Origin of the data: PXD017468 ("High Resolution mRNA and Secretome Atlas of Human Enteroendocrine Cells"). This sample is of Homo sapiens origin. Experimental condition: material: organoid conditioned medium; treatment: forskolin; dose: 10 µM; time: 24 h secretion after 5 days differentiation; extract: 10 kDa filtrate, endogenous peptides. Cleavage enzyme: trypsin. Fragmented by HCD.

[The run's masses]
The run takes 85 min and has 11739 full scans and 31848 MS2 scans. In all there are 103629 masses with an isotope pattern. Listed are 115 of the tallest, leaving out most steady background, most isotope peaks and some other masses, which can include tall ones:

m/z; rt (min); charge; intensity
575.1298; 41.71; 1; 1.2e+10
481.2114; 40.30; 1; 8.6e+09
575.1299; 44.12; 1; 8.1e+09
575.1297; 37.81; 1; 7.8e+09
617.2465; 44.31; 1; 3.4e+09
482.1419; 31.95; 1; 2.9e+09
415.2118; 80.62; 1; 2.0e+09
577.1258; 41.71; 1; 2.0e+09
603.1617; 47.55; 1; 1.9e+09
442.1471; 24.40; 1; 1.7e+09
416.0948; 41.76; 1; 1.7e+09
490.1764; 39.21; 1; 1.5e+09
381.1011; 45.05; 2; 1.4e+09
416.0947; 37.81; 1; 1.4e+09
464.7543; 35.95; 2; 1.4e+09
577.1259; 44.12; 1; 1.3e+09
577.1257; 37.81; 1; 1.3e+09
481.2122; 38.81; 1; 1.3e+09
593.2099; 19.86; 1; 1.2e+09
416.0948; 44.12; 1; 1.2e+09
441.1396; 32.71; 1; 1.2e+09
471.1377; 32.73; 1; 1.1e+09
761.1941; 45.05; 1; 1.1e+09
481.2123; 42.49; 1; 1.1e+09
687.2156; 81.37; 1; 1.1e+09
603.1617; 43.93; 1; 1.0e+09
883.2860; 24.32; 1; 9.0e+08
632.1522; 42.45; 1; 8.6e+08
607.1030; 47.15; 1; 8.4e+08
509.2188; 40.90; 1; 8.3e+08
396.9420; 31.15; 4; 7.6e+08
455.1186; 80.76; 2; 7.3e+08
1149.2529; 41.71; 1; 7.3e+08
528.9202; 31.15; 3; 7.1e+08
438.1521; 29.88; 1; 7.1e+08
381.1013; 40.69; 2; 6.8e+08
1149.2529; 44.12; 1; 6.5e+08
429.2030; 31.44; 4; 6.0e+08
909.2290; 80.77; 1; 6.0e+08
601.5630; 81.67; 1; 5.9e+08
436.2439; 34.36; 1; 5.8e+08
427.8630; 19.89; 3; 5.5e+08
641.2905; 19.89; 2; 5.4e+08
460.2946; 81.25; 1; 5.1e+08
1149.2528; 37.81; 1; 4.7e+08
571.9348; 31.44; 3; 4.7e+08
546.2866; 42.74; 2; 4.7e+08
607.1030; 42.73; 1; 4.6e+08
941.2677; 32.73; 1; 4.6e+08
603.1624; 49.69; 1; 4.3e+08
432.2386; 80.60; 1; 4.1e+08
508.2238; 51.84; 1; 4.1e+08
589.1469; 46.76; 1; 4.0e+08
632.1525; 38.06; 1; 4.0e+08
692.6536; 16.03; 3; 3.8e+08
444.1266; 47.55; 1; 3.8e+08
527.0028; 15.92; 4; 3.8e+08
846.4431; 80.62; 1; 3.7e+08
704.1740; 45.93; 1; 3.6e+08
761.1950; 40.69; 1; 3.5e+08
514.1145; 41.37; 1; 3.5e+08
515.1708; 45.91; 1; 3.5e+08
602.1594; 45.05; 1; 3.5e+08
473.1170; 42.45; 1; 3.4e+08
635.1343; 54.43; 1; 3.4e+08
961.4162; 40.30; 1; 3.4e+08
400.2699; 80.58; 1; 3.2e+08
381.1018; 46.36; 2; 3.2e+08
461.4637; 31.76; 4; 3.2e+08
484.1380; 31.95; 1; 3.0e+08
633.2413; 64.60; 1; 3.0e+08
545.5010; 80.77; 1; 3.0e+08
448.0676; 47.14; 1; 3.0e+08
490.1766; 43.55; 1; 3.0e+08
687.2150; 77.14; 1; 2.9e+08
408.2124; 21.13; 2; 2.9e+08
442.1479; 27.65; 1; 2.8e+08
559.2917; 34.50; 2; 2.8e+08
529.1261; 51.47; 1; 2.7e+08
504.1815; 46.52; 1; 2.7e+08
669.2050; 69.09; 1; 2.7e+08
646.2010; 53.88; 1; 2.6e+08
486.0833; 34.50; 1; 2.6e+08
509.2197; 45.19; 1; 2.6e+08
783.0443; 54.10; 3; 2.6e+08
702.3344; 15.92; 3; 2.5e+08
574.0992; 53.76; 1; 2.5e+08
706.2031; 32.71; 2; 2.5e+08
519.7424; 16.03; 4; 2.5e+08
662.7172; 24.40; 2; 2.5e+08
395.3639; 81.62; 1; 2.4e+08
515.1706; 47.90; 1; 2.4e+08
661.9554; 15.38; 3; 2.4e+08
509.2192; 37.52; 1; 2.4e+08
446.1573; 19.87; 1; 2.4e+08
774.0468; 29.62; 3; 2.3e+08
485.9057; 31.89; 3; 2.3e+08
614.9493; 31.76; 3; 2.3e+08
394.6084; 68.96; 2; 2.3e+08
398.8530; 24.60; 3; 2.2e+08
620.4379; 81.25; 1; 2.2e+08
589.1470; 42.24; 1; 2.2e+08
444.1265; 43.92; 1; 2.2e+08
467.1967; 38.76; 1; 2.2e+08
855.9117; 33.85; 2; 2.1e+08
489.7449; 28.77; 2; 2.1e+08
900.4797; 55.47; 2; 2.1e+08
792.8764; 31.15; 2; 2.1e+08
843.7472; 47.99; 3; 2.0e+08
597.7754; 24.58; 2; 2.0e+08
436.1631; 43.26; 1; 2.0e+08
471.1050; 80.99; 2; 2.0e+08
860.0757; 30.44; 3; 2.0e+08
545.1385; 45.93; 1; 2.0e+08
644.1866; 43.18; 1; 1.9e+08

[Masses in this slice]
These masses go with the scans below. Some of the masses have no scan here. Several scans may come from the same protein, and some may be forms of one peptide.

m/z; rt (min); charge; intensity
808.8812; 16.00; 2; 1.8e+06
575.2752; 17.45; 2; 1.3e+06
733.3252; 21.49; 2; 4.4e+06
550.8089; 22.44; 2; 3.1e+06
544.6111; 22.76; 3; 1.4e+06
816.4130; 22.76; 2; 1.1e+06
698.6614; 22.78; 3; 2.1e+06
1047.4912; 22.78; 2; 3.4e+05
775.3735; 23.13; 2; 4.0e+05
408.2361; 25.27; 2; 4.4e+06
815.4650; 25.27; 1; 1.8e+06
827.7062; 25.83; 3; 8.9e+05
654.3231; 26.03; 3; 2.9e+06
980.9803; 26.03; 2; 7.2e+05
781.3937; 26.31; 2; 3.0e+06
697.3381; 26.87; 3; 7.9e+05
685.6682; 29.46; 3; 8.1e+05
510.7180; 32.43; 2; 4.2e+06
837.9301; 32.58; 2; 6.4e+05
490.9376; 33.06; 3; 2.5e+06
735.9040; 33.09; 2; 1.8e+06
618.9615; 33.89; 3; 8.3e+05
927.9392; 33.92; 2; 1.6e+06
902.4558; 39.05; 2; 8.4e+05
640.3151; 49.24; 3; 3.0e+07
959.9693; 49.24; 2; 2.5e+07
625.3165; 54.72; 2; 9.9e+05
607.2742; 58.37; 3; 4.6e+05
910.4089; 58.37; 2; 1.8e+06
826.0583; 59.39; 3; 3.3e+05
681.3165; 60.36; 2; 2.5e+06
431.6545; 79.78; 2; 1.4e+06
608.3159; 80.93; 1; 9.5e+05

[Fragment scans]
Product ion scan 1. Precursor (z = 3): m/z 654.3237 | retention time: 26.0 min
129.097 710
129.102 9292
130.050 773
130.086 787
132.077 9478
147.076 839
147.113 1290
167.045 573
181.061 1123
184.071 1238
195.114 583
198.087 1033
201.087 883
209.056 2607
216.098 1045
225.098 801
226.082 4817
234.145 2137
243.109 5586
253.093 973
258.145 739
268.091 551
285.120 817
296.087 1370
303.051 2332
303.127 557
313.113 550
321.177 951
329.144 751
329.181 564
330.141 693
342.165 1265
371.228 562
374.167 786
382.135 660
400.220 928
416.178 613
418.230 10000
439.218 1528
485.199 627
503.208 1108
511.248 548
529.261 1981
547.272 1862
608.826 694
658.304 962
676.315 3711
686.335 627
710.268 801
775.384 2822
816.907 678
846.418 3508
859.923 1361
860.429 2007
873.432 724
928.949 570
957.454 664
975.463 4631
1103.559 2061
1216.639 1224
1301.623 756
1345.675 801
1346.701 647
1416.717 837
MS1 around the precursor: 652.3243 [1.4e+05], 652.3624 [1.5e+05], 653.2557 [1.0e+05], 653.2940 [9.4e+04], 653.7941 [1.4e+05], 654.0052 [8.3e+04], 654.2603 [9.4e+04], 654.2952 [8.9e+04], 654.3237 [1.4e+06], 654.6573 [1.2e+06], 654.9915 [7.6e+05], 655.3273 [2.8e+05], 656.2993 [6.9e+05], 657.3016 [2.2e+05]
Best hit: NQSSQAELKEAVEEPSSK - 0.99
Ion assignments: 129.102 is y1-H2O | 130.086 is y1-NH3 | 147.113 is y1 | 198.087 is QS-H2O internal | 201.087 is AE internal | 216.098 is QS internal | 225.098 is b2-H2O | 226.082 is b2-NH3 | 234.145 is y2 | 243.109 is b2 | 258.145 is KE internal | 285.120 is QSS-H2O internal | 303.127 is QSS internal | 313.113 is b3-NH3 | 321.177 is y3 | 329.144 is QAE internal | 329.181 is KEA internal | 330.141 is b3 | 371.228 is ELK internal | 374.167 is SSQA internal | 400.220 is y4-H2O | 416.178 is SQAE internal | 418.230 is y4 | 529.261 is y5-H2O | 547.272 is y5 | 608.826 is y11^2 | 658.304 is y6-H2O | 676.315 is y6 | 775.384 is y7 | 846.418 is y8 | 859.923 is y16^2 | 860.429 is y16^2 isotope | 957.454 is y9-H2O | 975.463 is y9 | 1103.559 is y10 | 1216.639 is y11 | 1345.675 is y12 | 1416.717 is y13

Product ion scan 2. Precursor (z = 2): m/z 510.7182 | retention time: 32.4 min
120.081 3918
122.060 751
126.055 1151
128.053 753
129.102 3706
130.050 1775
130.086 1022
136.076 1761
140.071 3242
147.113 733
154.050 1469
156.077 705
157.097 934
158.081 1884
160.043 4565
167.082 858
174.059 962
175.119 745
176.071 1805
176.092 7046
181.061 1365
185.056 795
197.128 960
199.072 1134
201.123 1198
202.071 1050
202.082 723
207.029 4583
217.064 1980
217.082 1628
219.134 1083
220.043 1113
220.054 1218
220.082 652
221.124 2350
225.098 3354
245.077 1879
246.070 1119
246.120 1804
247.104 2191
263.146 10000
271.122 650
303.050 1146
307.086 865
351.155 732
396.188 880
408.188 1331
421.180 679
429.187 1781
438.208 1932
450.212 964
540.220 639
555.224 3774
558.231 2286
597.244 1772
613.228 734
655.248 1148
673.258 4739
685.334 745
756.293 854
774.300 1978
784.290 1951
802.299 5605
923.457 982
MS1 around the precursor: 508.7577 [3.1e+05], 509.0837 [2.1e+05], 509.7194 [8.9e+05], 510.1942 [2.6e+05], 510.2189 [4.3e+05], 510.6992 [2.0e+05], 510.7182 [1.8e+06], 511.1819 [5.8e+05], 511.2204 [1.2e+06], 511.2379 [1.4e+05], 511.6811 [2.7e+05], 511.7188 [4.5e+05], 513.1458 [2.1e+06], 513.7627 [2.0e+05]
Best hit: HSGFEDELS - 0.99
Ion assignments: 120.081 is imm F | 201.123 is y2-H2O | 219.134 is y2 | 225.098 is b2 | 429.187 is b4 | 540.220 is b5-H2O | 558.231 is b5 | 655.248 is b6-H2O | 673.258 is b6 | 774.300 is a7 | 784.290 is b7-H2O | 802.299 is b7

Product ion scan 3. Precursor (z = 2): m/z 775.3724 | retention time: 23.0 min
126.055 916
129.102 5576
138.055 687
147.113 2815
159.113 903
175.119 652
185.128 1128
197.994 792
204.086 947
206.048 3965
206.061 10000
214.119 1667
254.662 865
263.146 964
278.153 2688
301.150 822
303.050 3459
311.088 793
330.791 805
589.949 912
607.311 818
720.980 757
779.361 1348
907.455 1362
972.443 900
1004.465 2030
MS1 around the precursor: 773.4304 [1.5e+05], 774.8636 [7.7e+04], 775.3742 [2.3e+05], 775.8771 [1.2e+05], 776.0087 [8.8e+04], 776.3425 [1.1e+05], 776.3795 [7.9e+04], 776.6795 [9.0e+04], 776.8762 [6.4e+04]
Best hit: VNSPMNKGDTEVMK - 0.99
Ion assignments: 129.102 is y1-H2O | 147.113 is y1 | 214.119 is b2 | 278.153 is y2 | 301.150 is b3 | 607.311 is y5 | 779.361 is y7 | 907.455 is y8 | 1004.465 is y9-NH3

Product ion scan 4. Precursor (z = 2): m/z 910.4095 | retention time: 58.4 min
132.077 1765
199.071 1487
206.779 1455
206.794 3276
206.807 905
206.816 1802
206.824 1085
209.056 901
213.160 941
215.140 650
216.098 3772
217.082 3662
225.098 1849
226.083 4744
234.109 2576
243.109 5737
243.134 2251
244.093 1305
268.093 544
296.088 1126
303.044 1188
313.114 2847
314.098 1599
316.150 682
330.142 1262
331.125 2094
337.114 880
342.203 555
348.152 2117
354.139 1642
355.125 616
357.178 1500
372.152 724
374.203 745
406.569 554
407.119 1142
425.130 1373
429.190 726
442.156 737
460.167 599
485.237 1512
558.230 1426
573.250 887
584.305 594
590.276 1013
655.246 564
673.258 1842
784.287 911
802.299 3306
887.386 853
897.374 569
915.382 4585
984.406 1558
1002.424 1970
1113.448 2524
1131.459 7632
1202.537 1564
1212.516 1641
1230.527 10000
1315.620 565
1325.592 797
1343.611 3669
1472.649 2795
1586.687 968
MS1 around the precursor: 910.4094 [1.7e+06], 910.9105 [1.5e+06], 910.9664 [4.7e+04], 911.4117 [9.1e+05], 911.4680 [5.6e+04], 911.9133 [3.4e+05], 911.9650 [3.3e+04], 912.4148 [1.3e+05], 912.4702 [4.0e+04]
Against scan 2, the neutral mass is about 799.38 Da heavier. Shared peaks include scan 2's b2, b4, b5, b6 and b7.
Best hit: HSGFEDELSEVLENQS - 0.99
Ion assignments: 213.160 is VL internal | 215.140 is EL-CO internal | 216.098 is y2-H2O | 217.082 is y2-NH3 | 225.098 is b2 | 226.083 is EN-H2O internal | 234.109 is y2 | 243.109 is NQ internal | 243.134 is EL internal | 244.093 is EN internal | 316.150 is SEV internal | 330.142 is y3-H2O | 331.125 is y3-NH3 | 342.203 is EVL internal | 348.152 is y3 | 354.139 is ENQ-H2O internal | 357.178 is LEN internal | 372.152 is ENQ internal | 429.190 is b4 | 460.167 is y4-NH3 | 485.237 is LENQ internal | 558.230 is b5 | 573.250 is y5-NH3 | 590.276 is y5 | 655.246 is b6-H2O | 673.258 is b6 | 784.287 is b7-H2O | 802.299 is b7 | 887.386 is a8 | 897.374 is b8-H2O | 915.382 is b8 | 984.406 is b9-H2O | 1002.424 is b9 | 1113.448 is b10-H2O | 1131.459 is b10 | 1202.537 is a11 | 1212.516 is b11-H2O | 1230.527 is b11 | 1315.620 is a12 | 1325.592 is b12-H2O | 1343.611 is b12 | 1472.649 is b13 | 1586.687 is b14

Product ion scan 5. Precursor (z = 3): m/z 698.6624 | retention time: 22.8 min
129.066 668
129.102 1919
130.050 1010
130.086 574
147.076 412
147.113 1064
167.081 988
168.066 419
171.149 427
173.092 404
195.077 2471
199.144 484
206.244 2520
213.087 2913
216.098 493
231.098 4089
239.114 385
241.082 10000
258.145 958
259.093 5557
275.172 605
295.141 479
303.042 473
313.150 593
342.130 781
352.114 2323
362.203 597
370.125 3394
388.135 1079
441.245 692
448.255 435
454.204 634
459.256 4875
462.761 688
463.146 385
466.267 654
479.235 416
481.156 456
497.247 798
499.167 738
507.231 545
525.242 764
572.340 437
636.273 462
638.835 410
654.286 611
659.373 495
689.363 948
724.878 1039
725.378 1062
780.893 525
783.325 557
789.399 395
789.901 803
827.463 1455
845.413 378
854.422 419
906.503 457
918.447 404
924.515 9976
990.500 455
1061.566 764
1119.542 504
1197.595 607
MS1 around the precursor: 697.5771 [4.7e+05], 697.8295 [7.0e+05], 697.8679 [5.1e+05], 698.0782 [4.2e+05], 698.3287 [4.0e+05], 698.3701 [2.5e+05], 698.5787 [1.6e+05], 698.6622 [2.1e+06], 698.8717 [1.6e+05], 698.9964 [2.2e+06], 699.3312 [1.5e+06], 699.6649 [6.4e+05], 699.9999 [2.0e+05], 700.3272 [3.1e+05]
Best hit: EEEEEATNTHPPASLPSQK - 0.99
Ion assignments: 129.102 is y1-H2O | 130.086 is y1-NH3 | 147.113 is y1 | 173.092 is y3-NH3^2 | 216.098 is TN internal | 231.098 is a2 | 239.114 is TH internal | 241.082 is b2-H2O | 258.145 is y2-NH3 | 259.093 is b2 | 275.172 is y2 | 295.141 is PSQ-H2O internal | 313.150 is PSQ internal | 362.203 is y3 | 370.125 is b3-H2O | 388.135 is b3 | 441.245 is y4-H2O | 454.204 is TNTH internal | 459.256 is y4 | 462.761 is y9^2 | 466.267 is PPASL internal | 499.167 is b4-H2O | 572.340 is y5 | 638.835 is y12^2 | 659.373 is y6 | 689.363 is y13^2 | 724.878 is y14^2 | 725.378 is y14^2 isotope | 780.893 is y15-NH3^2 | 789.399 is y15^2 | 827.463 is y8 | 845.413 is y16-NH3^2 | 906.503 is y9-H2O | 918.447 is y17^2 | 924.515 is y9 | 1061.566 is y10

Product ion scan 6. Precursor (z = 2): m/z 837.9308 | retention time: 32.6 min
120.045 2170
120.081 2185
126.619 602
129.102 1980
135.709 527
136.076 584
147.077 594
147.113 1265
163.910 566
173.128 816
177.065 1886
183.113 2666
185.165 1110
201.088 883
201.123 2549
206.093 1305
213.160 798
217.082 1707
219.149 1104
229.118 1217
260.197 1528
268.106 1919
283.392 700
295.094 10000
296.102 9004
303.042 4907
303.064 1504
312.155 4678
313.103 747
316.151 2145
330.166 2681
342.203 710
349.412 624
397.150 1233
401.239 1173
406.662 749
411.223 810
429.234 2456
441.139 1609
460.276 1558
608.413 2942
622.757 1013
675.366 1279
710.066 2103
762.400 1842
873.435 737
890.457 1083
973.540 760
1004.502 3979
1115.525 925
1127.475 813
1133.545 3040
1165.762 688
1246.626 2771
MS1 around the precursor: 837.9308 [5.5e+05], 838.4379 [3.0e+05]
Best hit: LSEVLENQSSQAELK - 0.99
Ion assignments: 129.102 is y1-H2O | 147.113 is y1 | 173.128 is a2 | 183.113 is b2-H2O | 201.123 is b2 | 260.197 is y2 | 312.155 is b3-H2O | 316.151 is SEV internal | 330.166 is b3 | 342.203 is EVL internal | 401.239 is a4 | 411.223 is b4-H2O | 429.234 is b4 | 460.276 is y4 | 675.366 is y6 | 762.400 is y7 | 873.435 is y8-NH3 | 890.457 is y8 | 1004.502 is y9 | 1115.525 is y10-H2O | 1133.545 is y10 | 1246.626 is y11

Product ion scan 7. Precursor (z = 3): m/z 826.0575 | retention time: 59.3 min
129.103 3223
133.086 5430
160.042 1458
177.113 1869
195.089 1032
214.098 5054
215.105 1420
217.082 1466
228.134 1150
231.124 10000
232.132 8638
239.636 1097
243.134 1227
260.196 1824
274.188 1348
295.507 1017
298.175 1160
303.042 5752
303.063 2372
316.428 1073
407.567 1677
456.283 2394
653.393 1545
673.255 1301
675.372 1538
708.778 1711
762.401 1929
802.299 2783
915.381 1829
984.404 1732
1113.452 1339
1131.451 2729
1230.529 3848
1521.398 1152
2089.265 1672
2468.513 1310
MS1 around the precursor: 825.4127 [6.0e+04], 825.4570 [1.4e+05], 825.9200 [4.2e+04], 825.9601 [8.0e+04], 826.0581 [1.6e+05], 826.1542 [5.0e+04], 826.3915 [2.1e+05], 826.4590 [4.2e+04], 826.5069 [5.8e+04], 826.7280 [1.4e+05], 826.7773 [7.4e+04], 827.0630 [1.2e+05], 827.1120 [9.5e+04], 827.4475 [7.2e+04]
Compared with scan 4, the neutral mass is about 656.35 Da heavier. Shared peaks include that scan's b6, b7, b8, b10 and b11.
Best hit: HSGFEDELSEVLENQSSQAELK - 0.90
Ion assignments: 129.103 is y1-H2O | 260.196 is y2 | 673.255 is b6 | 675.372 is y6 | 762.401 is y7 | 802.299 is b7 | 915.381 is b8 | 984.404 is b9-H2O | 1113.452 is b10-H2O | 1131.451 is b10 | 1230.529 is b11

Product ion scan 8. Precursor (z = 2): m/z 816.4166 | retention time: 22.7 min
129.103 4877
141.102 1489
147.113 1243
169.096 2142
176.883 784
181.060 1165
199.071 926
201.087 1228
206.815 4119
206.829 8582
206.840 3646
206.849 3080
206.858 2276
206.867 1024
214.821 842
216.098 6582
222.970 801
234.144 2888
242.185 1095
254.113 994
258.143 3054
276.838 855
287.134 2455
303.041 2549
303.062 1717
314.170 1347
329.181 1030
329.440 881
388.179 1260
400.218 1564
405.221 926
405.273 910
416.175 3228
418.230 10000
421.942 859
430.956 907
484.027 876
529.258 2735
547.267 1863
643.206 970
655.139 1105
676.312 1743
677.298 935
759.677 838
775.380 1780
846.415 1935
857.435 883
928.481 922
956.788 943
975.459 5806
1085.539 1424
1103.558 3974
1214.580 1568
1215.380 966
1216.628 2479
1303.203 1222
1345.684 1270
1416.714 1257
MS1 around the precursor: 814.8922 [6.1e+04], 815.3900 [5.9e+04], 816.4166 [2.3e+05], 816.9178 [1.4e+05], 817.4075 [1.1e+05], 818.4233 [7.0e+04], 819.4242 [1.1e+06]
Against scan 1, this peptide measures about 329.13 Da lighter. Recurring here: that scan's y6, y7, y8, y9, y10, y11, y12 and y13.
Best hit: SQAELKEAVEEPSSK - 0.99
Ion assignments: 129.103 is y1-H2O | 147.113 is y1 | 199.071 is b2-NH3 | 201.087 is AE internal | 216.098 is b2 | 234.144 is y2 | 242.185 is LK internal | 258.143 is KE internal | 287.134 is b3 | 314.170 is AEL internal | 329.181 is KEA internal | 388.179 is a4 | 400.218 is y4-H2O | 416.175 is b4 | 418.230 is y4 | 529.258 is b5 | 547.267 is y5 | 676.312 is y6 | 775.380 is y7 | 846.415 is y8 | 857.435 is b8 | 975.459 is y9 | 1085.539 is b10 | 1103.558 is y10 | 1214.580 is b11 | 1216.628 is y11 | 1345.684 is y12 | 1416.714 is y13

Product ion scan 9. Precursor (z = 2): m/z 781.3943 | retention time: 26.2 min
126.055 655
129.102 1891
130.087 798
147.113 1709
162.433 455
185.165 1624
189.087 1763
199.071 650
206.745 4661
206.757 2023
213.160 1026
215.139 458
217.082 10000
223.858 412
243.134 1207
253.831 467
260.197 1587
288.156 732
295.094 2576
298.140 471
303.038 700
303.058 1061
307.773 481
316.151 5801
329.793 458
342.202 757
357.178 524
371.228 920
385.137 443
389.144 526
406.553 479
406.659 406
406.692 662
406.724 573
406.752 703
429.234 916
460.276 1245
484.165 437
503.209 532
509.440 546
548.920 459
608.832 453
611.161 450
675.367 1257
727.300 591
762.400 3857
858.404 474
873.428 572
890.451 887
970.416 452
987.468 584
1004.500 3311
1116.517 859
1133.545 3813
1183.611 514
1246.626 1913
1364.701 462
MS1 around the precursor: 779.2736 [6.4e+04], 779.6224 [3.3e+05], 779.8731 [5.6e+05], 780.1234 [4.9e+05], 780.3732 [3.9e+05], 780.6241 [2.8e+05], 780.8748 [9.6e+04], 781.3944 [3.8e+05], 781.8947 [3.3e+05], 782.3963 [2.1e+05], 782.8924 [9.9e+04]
Relative to scan 6, this peptide measures about 113.07 Da lighter. The peaks in common include that scan's y2, y4, y6, y7, y8, y9, y10 and y11.
Best hit: SEVLENQSSQAELK - 0.99
Ion assignments: 129.102 is y1-H2O | 130.087 is y1-NH3 | 147.113 is y1 | 185.165 is VL-CO internal | 189.087 is a2 | 199.071 is b2-H2O | 213.160 is VL internal | 215.139 is LE-CO internal | 217.082 is b2 | 243.134 is LE internal | 260.197 is y2 | 288.156 is a3 | 298.140 is b3-H2O | 316.151 is b3 | 342.202 is EVL internal | 357.178 is LEN internal | 371.228 is y3-H2O | 429.234 is b4 | 460.276 is y4 | 675.367 is y6 | 762.400 is y7 | 873.428 is y8-NH3 | 890.451 is y8 | 987.468 is y9-NH3 | 1004.500 is y9 | 1116.517 is y10-NH3 | 1133.545 is y10 | 1246.626 is y11

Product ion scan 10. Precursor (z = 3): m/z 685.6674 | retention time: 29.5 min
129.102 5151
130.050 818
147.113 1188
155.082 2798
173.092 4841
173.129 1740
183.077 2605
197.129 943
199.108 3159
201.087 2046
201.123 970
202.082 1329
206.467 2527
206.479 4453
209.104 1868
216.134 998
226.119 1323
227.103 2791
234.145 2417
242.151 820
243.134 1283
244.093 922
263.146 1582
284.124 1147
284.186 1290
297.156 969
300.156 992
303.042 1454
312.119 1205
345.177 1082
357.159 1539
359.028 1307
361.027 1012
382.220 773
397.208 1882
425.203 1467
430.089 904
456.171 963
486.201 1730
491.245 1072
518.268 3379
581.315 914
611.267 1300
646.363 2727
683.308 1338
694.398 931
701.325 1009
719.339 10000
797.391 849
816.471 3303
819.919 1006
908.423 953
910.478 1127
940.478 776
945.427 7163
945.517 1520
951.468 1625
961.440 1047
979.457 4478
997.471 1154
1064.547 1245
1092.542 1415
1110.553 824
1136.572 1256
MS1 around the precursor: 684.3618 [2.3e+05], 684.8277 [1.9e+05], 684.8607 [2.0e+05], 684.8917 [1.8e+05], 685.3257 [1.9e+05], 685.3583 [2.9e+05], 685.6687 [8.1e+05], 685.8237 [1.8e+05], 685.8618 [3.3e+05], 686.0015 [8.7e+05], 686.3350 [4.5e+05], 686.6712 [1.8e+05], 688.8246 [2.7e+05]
Best hit: EATDGARPQALPEPMQESK - 0.99
Ion assignments: 129.102 is y1-H2O | 147.113 is y1 | 173.092 is a2 | 183.077 is b2-H2O | 201.087 is b2 | 216.134 is y2-H2O | 234.145 is y2 | 244.093 is DGA internal | 284.124 is b3-H2O | 297.156 is PQA internal | 345.177 is y3-H2O | 357.159 is PMQ internal | 382.220 is RPQ internal | 456.171 is b5-H2O | 486.201 is EPMQ internal | 491.245 is y4 | 683.308 is b7-H2O | 701.325 is b7 | 719.339 is y6 | 819.919 is y15^2 | 908.423 is b9-H2O | 945.427 is y8 | 979.457 is b10-H2O | 997.471 is b10 | 1092.542 is b11-H2O | 1110.553 is b11

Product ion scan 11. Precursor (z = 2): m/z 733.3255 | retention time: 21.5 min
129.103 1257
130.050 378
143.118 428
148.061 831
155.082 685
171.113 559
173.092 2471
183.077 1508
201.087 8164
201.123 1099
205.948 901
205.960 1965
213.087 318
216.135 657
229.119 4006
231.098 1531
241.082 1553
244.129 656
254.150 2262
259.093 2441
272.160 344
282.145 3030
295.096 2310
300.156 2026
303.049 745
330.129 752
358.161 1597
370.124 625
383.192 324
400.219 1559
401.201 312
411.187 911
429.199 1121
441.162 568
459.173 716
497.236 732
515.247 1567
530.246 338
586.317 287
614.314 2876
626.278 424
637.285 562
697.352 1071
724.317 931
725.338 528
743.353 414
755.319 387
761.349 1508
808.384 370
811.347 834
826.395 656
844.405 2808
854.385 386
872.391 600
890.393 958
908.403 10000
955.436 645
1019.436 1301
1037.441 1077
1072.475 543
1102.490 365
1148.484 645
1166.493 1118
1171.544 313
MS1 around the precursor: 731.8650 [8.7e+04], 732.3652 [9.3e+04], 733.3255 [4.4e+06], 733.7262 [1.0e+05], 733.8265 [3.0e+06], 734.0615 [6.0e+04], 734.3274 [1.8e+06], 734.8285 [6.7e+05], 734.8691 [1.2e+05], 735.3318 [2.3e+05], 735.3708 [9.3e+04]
Best hit: EAVEEPSSKDVM(+15.99)E - 0.99
Ion assignments: 130.050 is y1-H2O | 143.118 is AV-CO internal | 148.061 is y1 | 171.113 is AV internal | 173.092 is a2 | 183.077 is b2-H2O | 201.087 is b2 | 201.123 is VE-CO internal | 216.135 is SK internal | 229.119 is VE internal | 231.098 is y2-CH4SO | 241.082 is EE-H2O internal | 244.129 is KD internal | 259.093 is EE internal | 272.160 is a3 | 282.145 is b3-H2O | 295.096 is y2 | 300.156 is b3 | 358.161 is VEE internal | 400.219 is PSSK internal | 401.201 is a4 | 411.187 is b4-H2O | 429.199 is b4 | 515.247 is PSSKD internal | 614.314 is PSSKDV internal | 637.285 is y5 | 724.317 is y6 | 811.347 is y7 | 844.405 is y8-CH4SO | 890.393 is y8-H2O | 908.403 is y8 | 1019.436 is y9-H2O | 1037.441 is y9 | 1072.475 is b10 | 1102.490 is y10-CH4SO | 1148.484 is y10-H2O | 1166.493 is y10 | 1171.544 is b11

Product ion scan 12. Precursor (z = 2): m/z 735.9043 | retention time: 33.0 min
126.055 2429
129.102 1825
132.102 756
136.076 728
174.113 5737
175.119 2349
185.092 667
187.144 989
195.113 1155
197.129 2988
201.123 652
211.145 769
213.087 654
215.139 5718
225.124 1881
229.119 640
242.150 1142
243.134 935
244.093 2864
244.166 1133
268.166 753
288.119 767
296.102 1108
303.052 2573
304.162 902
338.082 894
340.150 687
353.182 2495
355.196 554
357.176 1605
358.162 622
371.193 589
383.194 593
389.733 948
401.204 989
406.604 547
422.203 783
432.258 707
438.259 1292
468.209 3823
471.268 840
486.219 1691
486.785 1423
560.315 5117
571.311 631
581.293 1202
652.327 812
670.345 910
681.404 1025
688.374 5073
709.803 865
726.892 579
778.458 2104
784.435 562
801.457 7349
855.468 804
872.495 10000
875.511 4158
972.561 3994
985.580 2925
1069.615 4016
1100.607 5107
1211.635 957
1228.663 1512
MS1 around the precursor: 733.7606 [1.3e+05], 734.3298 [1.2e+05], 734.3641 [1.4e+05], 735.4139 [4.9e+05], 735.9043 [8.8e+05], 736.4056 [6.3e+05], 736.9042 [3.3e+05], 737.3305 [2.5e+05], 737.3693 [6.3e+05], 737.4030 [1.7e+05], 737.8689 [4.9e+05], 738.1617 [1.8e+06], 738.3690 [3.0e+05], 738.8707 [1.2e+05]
Best hit: ELQDLALQGAKER - 0.99
Ion assignments: 175.119 is y1 | 201.123 is DL-CO internal | 215.139 is a2 | 225.124 is b2-H2O | 229.119 is DL internal | 242.150 is LQ internal | 243.134 is b2 | 244.093 is QD internal | 304.162 is y2 | 353.182 is b3-H2O | 357.176 is LQD internal | 371.193 is b3 | 432.258 is y3 | 468.209 is b4-H2O | 486.219 is b4 | 560.315 is y5 | 581.293 is b5-H2O | 652.327 is b6-H2O | 670.345 is b6 | 688.374 is y6 | 726.892 is precursor-H2O^2 | 784.435 is y7-NH3 | 801.457 is y7 | 855.468 is y8-NH3 | 872.495 is y8 | 985.580 is y9 | 1100.607 is y10 | 1211.635 is y11-NH3 | 1228.663 is y11

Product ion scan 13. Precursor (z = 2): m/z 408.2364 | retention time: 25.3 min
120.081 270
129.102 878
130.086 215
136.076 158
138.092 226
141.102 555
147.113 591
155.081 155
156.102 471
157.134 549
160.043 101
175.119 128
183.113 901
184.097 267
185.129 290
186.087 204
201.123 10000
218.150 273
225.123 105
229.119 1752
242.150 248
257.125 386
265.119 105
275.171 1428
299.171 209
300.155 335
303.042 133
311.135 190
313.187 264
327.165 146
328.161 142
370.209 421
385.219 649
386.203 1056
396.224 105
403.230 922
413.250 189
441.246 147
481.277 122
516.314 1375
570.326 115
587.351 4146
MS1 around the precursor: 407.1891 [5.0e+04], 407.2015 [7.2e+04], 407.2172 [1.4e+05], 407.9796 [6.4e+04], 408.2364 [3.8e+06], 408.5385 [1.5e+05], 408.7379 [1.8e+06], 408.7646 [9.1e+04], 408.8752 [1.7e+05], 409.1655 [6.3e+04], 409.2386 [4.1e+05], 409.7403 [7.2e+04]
Best hit: DLALQGAK - 0.99
Ion assignments: 129.102 is y1-H2O | 130.086 is y1-NH3 | 147.113 is y1 | 157.134 is LA-CO internal | 185.129 is LA internal | 186.087 is QG internal | 201.123 is a2 | 218.150 is y2 | 229.119 is b2 | 242.150 is LQ internal | 257.125 is QGA internal | 275.171 is y3 | 299.171 is LQG internal | 300.155 is b3 | 313.187 is ALQ internal | 370.209 is ALQG internal | 385.219 is y4-H2O | 386.203 is y4-NH3 | 403.230 is y4 | 516.314 is y5 | 570.326 is y6-NH3 | 587.351 is y6

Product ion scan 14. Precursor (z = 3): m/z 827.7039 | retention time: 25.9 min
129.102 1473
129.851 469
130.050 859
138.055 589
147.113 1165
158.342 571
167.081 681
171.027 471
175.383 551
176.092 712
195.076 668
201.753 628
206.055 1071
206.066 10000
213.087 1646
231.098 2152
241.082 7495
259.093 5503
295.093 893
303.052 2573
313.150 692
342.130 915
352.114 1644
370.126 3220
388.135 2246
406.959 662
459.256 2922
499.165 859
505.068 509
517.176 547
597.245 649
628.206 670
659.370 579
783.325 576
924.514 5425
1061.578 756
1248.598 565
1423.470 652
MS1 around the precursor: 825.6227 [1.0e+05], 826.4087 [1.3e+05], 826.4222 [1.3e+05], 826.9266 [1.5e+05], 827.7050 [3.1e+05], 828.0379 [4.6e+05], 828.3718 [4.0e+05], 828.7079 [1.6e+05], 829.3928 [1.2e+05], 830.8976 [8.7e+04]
Relative to scan 5, the neutral mass is about 387.12 Da heavier. The peaks in common include scan 5's b2, b3, y1, y4, y6, y9 and y10.
Best hit: EEEEEEEEATNTHPPASLPSQK - 0.90
Ion assignments: 129.102 is y1-H2O | 147.113 is y1 | 231.098 is a2 | 241.082 is b2-H2O | 259.093 is b2 | 313.150 is PSQ internal | 370.126 is b3-H2O | 388.135 is b3 | 459.256 is y4 | 499.165 is b4-H2O | 517.176 is b4 | 628.206 is b5-H2O | 659.370 is y6 | 924.514 is y9 | 1061.578 is y10

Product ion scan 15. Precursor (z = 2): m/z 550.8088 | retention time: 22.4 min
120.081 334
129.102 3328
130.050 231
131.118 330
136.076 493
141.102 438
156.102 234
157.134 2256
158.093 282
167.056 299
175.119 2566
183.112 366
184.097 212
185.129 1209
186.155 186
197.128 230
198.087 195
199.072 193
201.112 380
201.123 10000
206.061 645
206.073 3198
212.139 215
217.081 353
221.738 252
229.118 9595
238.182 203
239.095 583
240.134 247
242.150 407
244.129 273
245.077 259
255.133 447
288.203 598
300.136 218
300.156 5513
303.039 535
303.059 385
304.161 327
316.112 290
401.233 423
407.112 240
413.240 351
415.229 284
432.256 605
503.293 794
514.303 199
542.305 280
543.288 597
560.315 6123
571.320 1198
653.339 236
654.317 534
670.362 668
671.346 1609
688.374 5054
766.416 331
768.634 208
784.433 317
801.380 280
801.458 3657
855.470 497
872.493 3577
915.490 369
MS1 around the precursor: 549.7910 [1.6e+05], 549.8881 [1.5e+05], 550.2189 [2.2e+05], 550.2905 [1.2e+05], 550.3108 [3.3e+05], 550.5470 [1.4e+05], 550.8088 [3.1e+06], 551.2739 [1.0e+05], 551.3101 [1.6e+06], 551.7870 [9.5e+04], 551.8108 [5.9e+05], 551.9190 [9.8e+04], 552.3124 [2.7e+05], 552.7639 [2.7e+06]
Compared with scan 13, the neutral mass is about 285.14 Da heavier. Recurring here: scan 13's b2 and b3. Shifted by that mass: scan 13's y1 to 432.256 (y3 here), y2 to 503.293 (y4 here), y3 to 560.315 (y5 here), y4 to 688.374 (y6 here), y5 to 801.458 (y7 here).
Best hit: DLALQGAKER - 0.99
Ion assignments: 157.134 is LA-CO internal | 158.093 is y1-NH3 | 175.119 is y1 | 185.129 is LA internal | 201.123 is a2 | 229.118 is b2 | 242.150 is LQ internal | 300.156 is b3 | 304.161 is y2 | 401.233 is y7^2 | 413.240 is b4 | 415.229 is y3-NH3 | 432.256 is y3 | 503.293 is y4 | 542.305 is y5-H2O | 543.288 is y5-NH3 | 560.315 is y5 | 670.362 is y6-H2O | 671.346 is y6-NH3 | 688.374 is y6 | 784.433 is y7-NH3 | 801.458 is y7 | 855.470 is y8-NH3 | 872.493 is y8

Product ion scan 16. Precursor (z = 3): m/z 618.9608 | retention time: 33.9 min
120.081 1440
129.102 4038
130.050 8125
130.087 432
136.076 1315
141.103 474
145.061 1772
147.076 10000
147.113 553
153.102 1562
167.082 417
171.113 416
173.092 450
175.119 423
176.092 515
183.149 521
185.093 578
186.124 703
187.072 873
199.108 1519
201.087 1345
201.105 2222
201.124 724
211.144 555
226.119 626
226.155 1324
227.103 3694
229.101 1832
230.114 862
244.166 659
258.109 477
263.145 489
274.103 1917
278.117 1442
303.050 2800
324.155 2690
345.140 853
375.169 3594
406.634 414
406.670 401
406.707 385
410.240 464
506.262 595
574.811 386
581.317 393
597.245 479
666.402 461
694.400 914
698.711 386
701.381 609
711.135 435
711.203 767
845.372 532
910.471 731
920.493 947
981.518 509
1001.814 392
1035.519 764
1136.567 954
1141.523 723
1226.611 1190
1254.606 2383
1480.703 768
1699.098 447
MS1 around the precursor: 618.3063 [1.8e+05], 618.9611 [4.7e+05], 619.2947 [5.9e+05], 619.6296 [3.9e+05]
Best hit: SGEATDGARPQALPEPMQ - 0.99
Ion assignments: 130.050 is y1-NH3 | 145.061 is b2 | 147.076 is y1 | 258.109 is GEA internal | 274.103 is b3 | 278.117 is y2 | 324.155 is PEP internal | 345.140 is b4 | 375.169 is y3 | 410.240 is PQAL internal | 845.372 is b9 | 1141.523 is b12 | 1226.611 is a13 | 1254.606 is b13 | 1480.703 is b15

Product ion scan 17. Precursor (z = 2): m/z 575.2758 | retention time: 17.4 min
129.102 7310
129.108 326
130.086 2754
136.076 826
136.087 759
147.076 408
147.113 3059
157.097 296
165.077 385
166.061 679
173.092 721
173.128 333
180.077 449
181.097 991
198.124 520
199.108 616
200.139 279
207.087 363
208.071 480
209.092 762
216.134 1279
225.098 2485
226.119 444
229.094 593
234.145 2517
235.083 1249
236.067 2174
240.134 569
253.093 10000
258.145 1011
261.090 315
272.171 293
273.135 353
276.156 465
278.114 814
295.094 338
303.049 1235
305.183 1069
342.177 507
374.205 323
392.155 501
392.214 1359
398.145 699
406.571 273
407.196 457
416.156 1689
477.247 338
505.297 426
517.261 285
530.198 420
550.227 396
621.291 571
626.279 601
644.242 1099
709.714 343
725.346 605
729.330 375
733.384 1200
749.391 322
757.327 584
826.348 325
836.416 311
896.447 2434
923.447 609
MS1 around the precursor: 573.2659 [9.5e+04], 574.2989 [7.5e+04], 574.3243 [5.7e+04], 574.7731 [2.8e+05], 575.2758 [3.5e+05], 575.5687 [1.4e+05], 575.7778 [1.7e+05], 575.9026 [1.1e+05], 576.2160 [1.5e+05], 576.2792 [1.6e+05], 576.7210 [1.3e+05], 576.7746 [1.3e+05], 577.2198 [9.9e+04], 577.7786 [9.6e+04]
Best hit: EPSSKDVMEK - 0.99
Ion assignments: 129.102 is y1-H2O | 130.086 is y1-NH3 | 147.113 is y1 | 199.108 is a2 | 209.092 is b2-H2O | 258.145 is y2-H2O | 276.156 is y2 | 407.196 is y3 | 621.291 is y5 | 626.279 is b6-H2O | 725.346 is b7-H2O | 749.391 is y6 | 836.416 is y7 | 923.447 is y8

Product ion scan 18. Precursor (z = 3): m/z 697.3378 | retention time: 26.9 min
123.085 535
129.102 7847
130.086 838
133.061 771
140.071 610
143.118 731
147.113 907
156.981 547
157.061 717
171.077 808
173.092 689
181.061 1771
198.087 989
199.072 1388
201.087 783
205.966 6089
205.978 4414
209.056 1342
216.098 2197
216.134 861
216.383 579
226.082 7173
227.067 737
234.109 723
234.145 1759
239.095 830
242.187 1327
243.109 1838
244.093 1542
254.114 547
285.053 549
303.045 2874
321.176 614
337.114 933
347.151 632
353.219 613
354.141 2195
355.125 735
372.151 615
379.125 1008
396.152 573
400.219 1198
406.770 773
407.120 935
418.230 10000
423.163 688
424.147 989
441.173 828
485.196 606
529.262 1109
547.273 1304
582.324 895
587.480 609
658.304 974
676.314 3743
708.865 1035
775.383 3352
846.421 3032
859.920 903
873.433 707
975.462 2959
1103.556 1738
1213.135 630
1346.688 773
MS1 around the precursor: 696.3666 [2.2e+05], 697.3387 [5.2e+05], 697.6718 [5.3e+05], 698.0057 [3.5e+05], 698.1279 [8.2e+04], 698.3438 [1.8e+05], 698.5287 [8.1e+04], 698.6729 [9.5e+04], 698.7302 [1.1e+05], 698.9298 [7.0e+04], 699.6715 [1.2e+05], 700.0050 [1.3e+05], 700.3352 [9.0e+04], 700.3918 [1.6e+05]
Compared with scan 1, this peptide measures about 129.04 Da heavier. The peaks in common include scan 1's y4, y5, y6, y7, y8, y9, y10 and y16^2. Moved by the same mass: scan 1's b2 to 372.151 (b3 here).
Best hit: ENQSSQAELKEAVEEPSSK - 0.99
Ion assignments: 129.102 is y1-H2O | 130.086 is y1-NH3 | 147.113 is y1 | 173.092 is AE-CO internal | 201.087 is AE internal | 216.098 is a2 | 216.134 is y2-H2O | 226.082 is b2-H2O | 227.067 is b2-NH3 | 234.145 is y2 | 242.187 is LK internal | 243.109 is NQ internal | 244.093 is b2 | 321.176 is y3 | 354.141 is b3-H2O | 355.125 is b3-NH3 | 372.151 is b3 | 400.219 is y4-H2O | 418.230 is y4 | 441.173 is b4-H2O | 529.262 is y5-H2O | 547.273 is y5 | 658.304 is b12^2 | 676.314 is y6 | 708.865 is y13^2 | 775.383 is y7 | 846.421 is y8 | 859.920 is y16^2 | 975.462 is y9 | 1103.556 is y10

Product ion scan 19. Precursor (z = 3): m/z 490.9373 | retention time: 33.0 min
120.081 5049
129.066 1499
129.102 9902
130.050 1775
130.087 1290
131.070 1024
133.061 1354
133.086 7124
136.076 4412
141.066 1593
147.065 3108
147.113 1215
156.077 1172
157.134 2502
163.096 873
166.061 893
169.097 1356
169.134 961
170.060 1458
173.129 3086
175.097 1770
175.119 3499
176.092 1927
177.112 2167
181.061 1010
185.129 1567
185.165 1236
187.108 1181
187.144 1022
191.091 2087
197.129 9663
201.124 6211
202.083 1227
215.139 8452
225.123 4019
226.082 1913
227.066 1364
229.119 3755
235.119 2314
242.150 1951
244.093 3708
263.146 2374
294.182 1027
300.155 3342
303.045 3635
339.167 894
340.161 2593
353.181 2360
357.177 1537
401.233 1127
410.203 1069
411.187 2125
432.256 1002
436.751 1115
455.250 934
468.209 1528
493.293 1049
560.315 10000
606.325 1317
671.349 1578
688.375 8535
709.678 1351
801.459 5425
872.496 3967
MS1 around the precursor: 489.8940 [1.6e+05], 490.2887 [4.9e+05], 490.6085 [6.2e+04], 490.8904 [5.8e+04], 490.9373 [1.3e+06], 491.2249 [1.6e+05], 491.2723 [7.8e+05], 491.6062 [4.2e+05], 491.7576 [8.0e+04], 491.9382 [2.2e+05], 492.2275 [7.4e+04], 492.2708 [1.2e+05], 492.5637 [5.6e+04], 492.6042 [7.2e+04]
Same neutral mass as scan 12, in a different charge state and at about the same time. Shared peaks include that scan's y1, y3, y5, y6, y7 and y8.
Best hit: ELQDLALQGAKER - 0.99
Ion assignments: 175.119 is y1 | 215.139 is a2 | 225.123 is b2-H2O | 300.155 is DLA internal | 353.181 is b3-H2O | 357.177 is LQD internal | 401.233 is y7^2 | 432.256 is y3 | 436.751 is y8^2 | 468.209 is b4-H2O | 493.293 is y9^2 | 560.315 is y5 | 606.325 is y11-NH3^2 | 671.349 is y6-NH3 | 688.375 is y6 | 801.459 is y7 | 872.496 is y8

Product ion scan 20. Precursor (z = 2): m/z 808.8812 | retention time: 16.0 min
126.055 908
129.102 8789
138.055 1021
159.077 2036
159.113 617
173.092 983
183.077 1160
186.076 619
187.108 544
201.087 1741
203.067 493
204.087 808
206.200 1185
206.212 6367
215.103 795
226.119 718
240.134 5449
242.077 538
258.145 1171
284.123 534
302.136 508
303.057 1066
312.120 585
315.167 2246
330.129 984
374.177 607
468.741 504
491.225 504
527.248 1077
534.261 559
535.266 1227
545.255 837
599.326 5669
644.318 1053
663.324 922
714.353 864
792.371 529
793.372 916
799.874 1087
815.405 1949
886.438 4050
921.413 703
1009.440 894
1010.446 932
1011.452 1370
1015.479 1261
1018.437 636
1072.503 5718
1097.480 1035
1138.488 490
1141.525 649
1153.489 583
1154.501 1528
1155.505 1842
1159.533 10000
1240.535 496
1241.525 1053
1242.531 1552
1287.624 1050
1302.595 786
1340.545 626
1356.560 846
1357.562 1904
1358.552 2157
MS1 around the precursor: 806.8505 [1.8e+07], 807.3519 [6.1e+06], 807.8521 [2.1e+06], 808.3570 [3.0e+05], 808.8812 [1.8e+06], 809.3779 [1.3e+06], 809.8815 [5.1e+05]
Best hit: EAEKSGEATDGARPQA - 0.99
Ion assignments: 173.092 is a2 | 183.077 is b2-H2O | 201.087 is b2 | 226.119 is PQ internal | 240.134 is EK-H2O internal | 258.145 is EK internal | 302.136 is a3 | 312.120 is b3-H2O | 315.167 is y3 | 330.129 is b3 | 527.248 is b5-H2O | 545.255 is b5 | 599.326 is y6 | 644.318 is y13^2 | 714.353 is y7 | 799.874 is precursor-H2O^2 | 815.405 is y8 | 886.438 is y9 | 1015.479 is y10 | 1018.437 is b10 | 1072.503 is y11 | 1141.525 is y12-H2O | 1159.533 is y12 | 1287.624 is y13 | 1302.595 is b13

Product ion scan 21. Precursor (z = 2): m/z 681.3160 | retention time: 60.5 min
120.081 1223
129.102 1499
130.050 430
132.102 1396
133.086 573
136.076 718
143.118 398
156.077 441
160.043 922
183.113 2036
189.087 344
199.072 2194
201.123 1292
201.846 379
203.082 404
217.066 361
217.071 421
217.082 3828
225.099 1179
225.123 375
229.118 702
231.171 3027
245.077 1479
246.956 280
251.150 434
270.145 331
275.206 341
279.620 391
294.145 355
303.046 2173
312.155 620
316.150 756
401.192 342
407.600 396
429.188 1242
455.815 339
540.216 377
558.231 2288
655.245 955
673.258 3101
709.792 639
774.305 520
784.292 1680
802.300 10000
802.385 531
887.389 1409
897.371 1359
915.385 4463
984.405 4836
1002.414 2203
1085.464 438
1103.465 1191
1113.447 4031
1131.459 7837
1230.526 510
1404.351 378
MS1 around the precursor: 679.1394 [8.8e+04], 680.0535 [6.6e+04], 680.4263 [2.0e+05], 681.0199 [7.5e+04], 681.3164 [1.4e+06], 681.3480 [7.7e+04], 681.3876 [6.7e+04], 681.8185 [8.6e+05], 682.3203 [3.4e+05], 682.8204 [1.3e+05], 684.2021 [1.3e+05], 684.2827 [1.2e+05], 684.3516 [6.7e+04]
Relative to scan 2, the neutral mass is about 341.20 Da heavier. Recurring here: scan 2's b2, b4, b5, b6 and b7.
Best hit: HSGFEDELSEVL - 0.99
Ion assignments: 120.081 is imm F | 132.102 is y1 | 183.113 is LS-H2O internal | 189.087 is SE-CO internal | 199.072 is SE-H2O internal | 201.123 is LS internal | 217.082 is SE internal | 225.099 is b2 | 229.118 is EV internal | 231.171 is y2 | 245.077 is ED internal | 316.150 is SEV internal | 401.192 is a4 | 429.188 is b4 | 540.216 is b5-H2O | 558.231 is b5 | 655.245 is b6-H2O | 673.258 is b6 | 774.305 is a7 | 784.292 is b7-H2O | 802.300 is b7 | 887.389 is a8 | 897.371 is b8-H2O | 915.385 is b8 | 984.405 is b9-H2O | 1002.414 is b9 | 1103.465 is a10 | 1113.447 is b10-H2O | 1131.459 is b10 | 1230.526 is b11

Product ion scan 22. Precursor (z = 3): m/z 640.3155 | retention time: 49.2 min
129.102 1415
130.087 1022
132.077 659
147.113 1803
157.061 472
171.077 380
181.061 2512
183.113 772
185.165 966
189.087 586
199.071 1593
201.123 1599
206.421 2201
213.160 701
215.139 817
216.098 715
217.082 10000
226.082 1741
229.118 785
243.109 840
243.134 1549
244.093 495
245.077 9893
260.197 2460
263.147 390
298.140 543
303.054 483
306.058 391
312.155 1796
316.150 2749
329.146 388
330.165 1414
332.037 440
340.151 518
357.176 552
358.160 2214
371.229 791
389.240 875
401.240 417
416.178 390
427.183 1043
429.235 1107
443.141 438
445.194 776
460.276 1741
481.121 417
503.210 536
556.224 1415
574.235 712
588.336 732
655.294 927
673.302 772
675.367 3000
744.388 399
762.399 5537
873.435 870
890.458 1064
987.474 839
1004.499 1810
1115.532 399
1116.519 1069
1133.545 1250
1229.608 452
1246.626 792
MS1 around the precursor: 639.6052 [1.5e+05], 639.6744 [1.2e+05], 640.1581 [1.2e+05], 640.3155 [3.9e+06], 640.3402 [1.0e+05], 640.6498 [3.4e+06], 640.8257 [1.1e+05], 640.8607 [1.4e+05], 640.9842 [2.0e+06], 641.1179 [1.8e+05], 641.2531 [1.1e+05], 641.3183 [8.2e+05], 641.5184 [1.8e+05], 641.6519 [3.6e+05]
Compared with scan 6, this peptide measures about 244.08 Da heavier. Recurring here: scan 6's y2, y4, y6, y7, y8, y9, y10 and y11. Shifted by that mass: that scan's b2 to 445.194 (b4 here), b3 to 574.235 (b5 here), b4 to 673.302 (b6 here).
Best hit: DELSEVLENQSSQAELK - 0.99
Ion assignments: 129.102 is y1-H2O | 130.087 is y1-NH3 | 147.113 is y1 | 183.113 is LS-H2O internal | 185.165 is VL-CO internal | 201.123 is LS internal | 213.160 is VL internal | 215.139 is EL-CO internal | 216.098 is QS internal | 217.082 is a2 | 226.082 is EN-H2O internal | 229.118 is EV internal | 243.109 is NQ internal | 243.134 is EL internal | 244.093 is EN internal | 245.077 is b2 | 260.197 is y2 | 298.140 is SEV-H2O internal | 316.150 is SEV internal | 329.146 is QAE internal | 330.165 is a3 | 340.151 is b3-H2O | 357.176 is LEN internal | 358.160 is b3 | 371.229 is y3-H2O | 389.240 is y3 | 416.178 is SQAE internal | 427.183 is b4-H2O | 429.235 is LSEV internal | 445.194 is b4 | 460.276 is y4 | 556.224 is b5-H2O | 574.235 is b5 | 588.336 is y5 | 655.294 is b6-H2O | 673.302 is b6 | 675.367 is y6 | 744.388 is y7-H2O | 762.399 is y7 | 873.435 is y8-NH3 | 890.458 is y8 | 987.474 is y9-NH3 | 1004.499 is y9 | 1115.532 is y10-H2O | 1116.519 is y10-NH3 | 1133.545 is y10 | 1229.608 is y11-NH3 | 1246.626 is y11

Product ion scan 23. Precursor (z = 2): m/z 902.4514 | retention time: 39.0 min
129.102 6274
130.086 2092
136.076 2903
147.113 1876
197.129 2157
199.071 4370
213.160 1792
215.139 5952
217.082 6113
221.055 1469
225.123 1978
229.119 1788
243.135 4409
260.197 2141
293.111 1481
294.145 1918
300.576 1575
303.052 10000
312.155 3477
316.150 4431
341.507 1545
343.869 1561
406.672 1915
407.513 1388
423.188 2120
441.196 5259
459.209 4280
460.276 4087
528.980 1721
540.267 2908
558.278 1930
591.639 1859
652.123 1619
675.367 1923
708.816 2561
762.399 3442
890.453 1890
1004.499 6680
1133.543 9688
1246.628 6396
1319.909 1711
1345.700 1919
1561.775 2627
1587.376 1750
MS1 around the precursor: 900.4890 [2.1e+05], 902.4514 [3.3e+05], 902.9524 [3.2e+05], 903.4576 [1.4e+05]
Relative to scan 22, this peptide measures about 115.04 Da lighter. Recurring here: scan 22's y2, y4, y6, y7, y8, y9, y10 and y11. Shifted by that mass: scan 22's b5 to 459.209 (b4 here), b6 to 558.278 (b5 here).
Best hit: ELSEVLENQSSQAELK - 0.99
Ion assignments: 129.102 is y1-H2O | 130.086 is y1-NH3 | 147.113 is y1 | 199.071 is SE-H2O internal | 213.160 is VL internal | 215.139 is a2 | 217.082 is SE internal | 225.123 is b2-H2O | 229.119 is EV internal | 243.135 is b2 | 260.197 is y2 | 312.155 is b3-H2O | 316.150 is SEV internal | 441.196 is b4-H2O | 459.209 is b4 | 460.276 is y4 | 540.267 is b5-H2O | 558.278 is b5 | 675.367 is y6 | 762.399 is y7 | 890.453 is y8 | 1004.499 is y9 | 1133.543 is y10 | 1246.628 is y11 | 1345.700 is y12 | 1561.775 is y14

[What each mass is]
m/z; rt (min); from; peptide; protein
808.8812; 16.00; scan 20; EAEKSGEATDGARPQA; CHGA
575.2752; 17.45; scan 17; EPSSKDVMEK; CHGA
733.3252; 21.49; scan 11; EAVEEPSSKDVM(+15.99)E; CHGA
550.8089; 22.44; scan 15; DLALQGAKER; CHGA
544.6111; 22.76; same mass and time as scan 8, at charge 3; SQAELKEAVEEPSSK; CHGA
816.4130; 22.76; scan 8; SQAELKEAVEEPSSK; CHGA
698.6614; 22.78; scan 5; EEEEEATNTHPPASLPSQK; CHGA
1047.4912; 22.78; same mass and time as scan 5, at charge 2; EEEEEATNTHPPASLPSQK; CHGA
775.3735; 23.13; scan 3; VNSPMNKGDTEVMK; CHGA
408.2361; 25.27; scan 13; DLALQGAK; CHGA
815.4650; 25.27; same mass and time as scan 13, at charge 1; DLALQGAK; CHGA
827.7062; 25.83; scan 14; EEEEEEEEATNTHPPASLPSQK; CHGA
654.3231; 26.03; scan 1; NQSSQAELKEAVEEPSSK; CHGA
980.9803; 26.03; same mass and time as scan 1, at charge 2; NQSSQAELKEAVEEPSSK; CHGA
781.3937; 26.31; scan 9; SEVLENQSSQAELK; CHGA
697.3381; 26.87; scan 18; ENQSSQAELKEAVEEPSSK; CHGA
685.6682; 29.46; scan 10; EATDGARPQALPEPMQESK; CHGA
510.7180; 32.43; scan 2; HSGFEDELS; CHGA
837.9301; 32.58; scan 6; LSEVLENQSSQAELK; CHGA
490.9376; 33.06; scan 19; ELQDLALQGAKER; CHGA
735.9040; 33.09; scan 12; ELQDLALQGAKER; CHGA
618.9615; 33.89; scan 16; SGEATDGARPQALPEPMQ; CHGA
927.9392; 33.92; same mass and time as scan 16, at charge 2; SGEATDGARPQALPEPMQ; CHGA
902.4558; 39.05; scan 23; ELSEVLENQSSQAELK; CHGA
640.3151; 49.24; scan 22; DELSEVLENQSSQAELK; CHGA
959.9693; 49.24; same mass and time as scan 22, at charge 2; DELSEVLENQSSQAELK; CHGA
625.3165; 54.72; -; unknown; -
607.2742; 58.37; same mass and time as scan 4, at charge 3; HSGFEDELSEVLENQS; CHGA
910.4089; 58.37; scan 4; HSGFEDELSEVLENQS; CHGA
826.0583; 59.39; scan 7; HSGFEDELSEVLENQSSQAELK; CHGA
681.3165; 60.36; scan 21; HSGFEDELSEVL; CHGA
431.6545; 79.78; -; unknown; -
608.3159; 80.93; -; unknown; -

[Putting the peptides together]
- Scans 1, 2, 3, 4, 5, 6, 7, 8, 9, 10, 11, 12, 13, 14, 15, 16, 17, 18, 19, 20, 21, 22 and 23: 22 peptides of Chromogranin-A (CHGA, P10645). These scans cover residues 21-34, 78-90, 97-132, 138-162 and 172-193 of its 457 residues.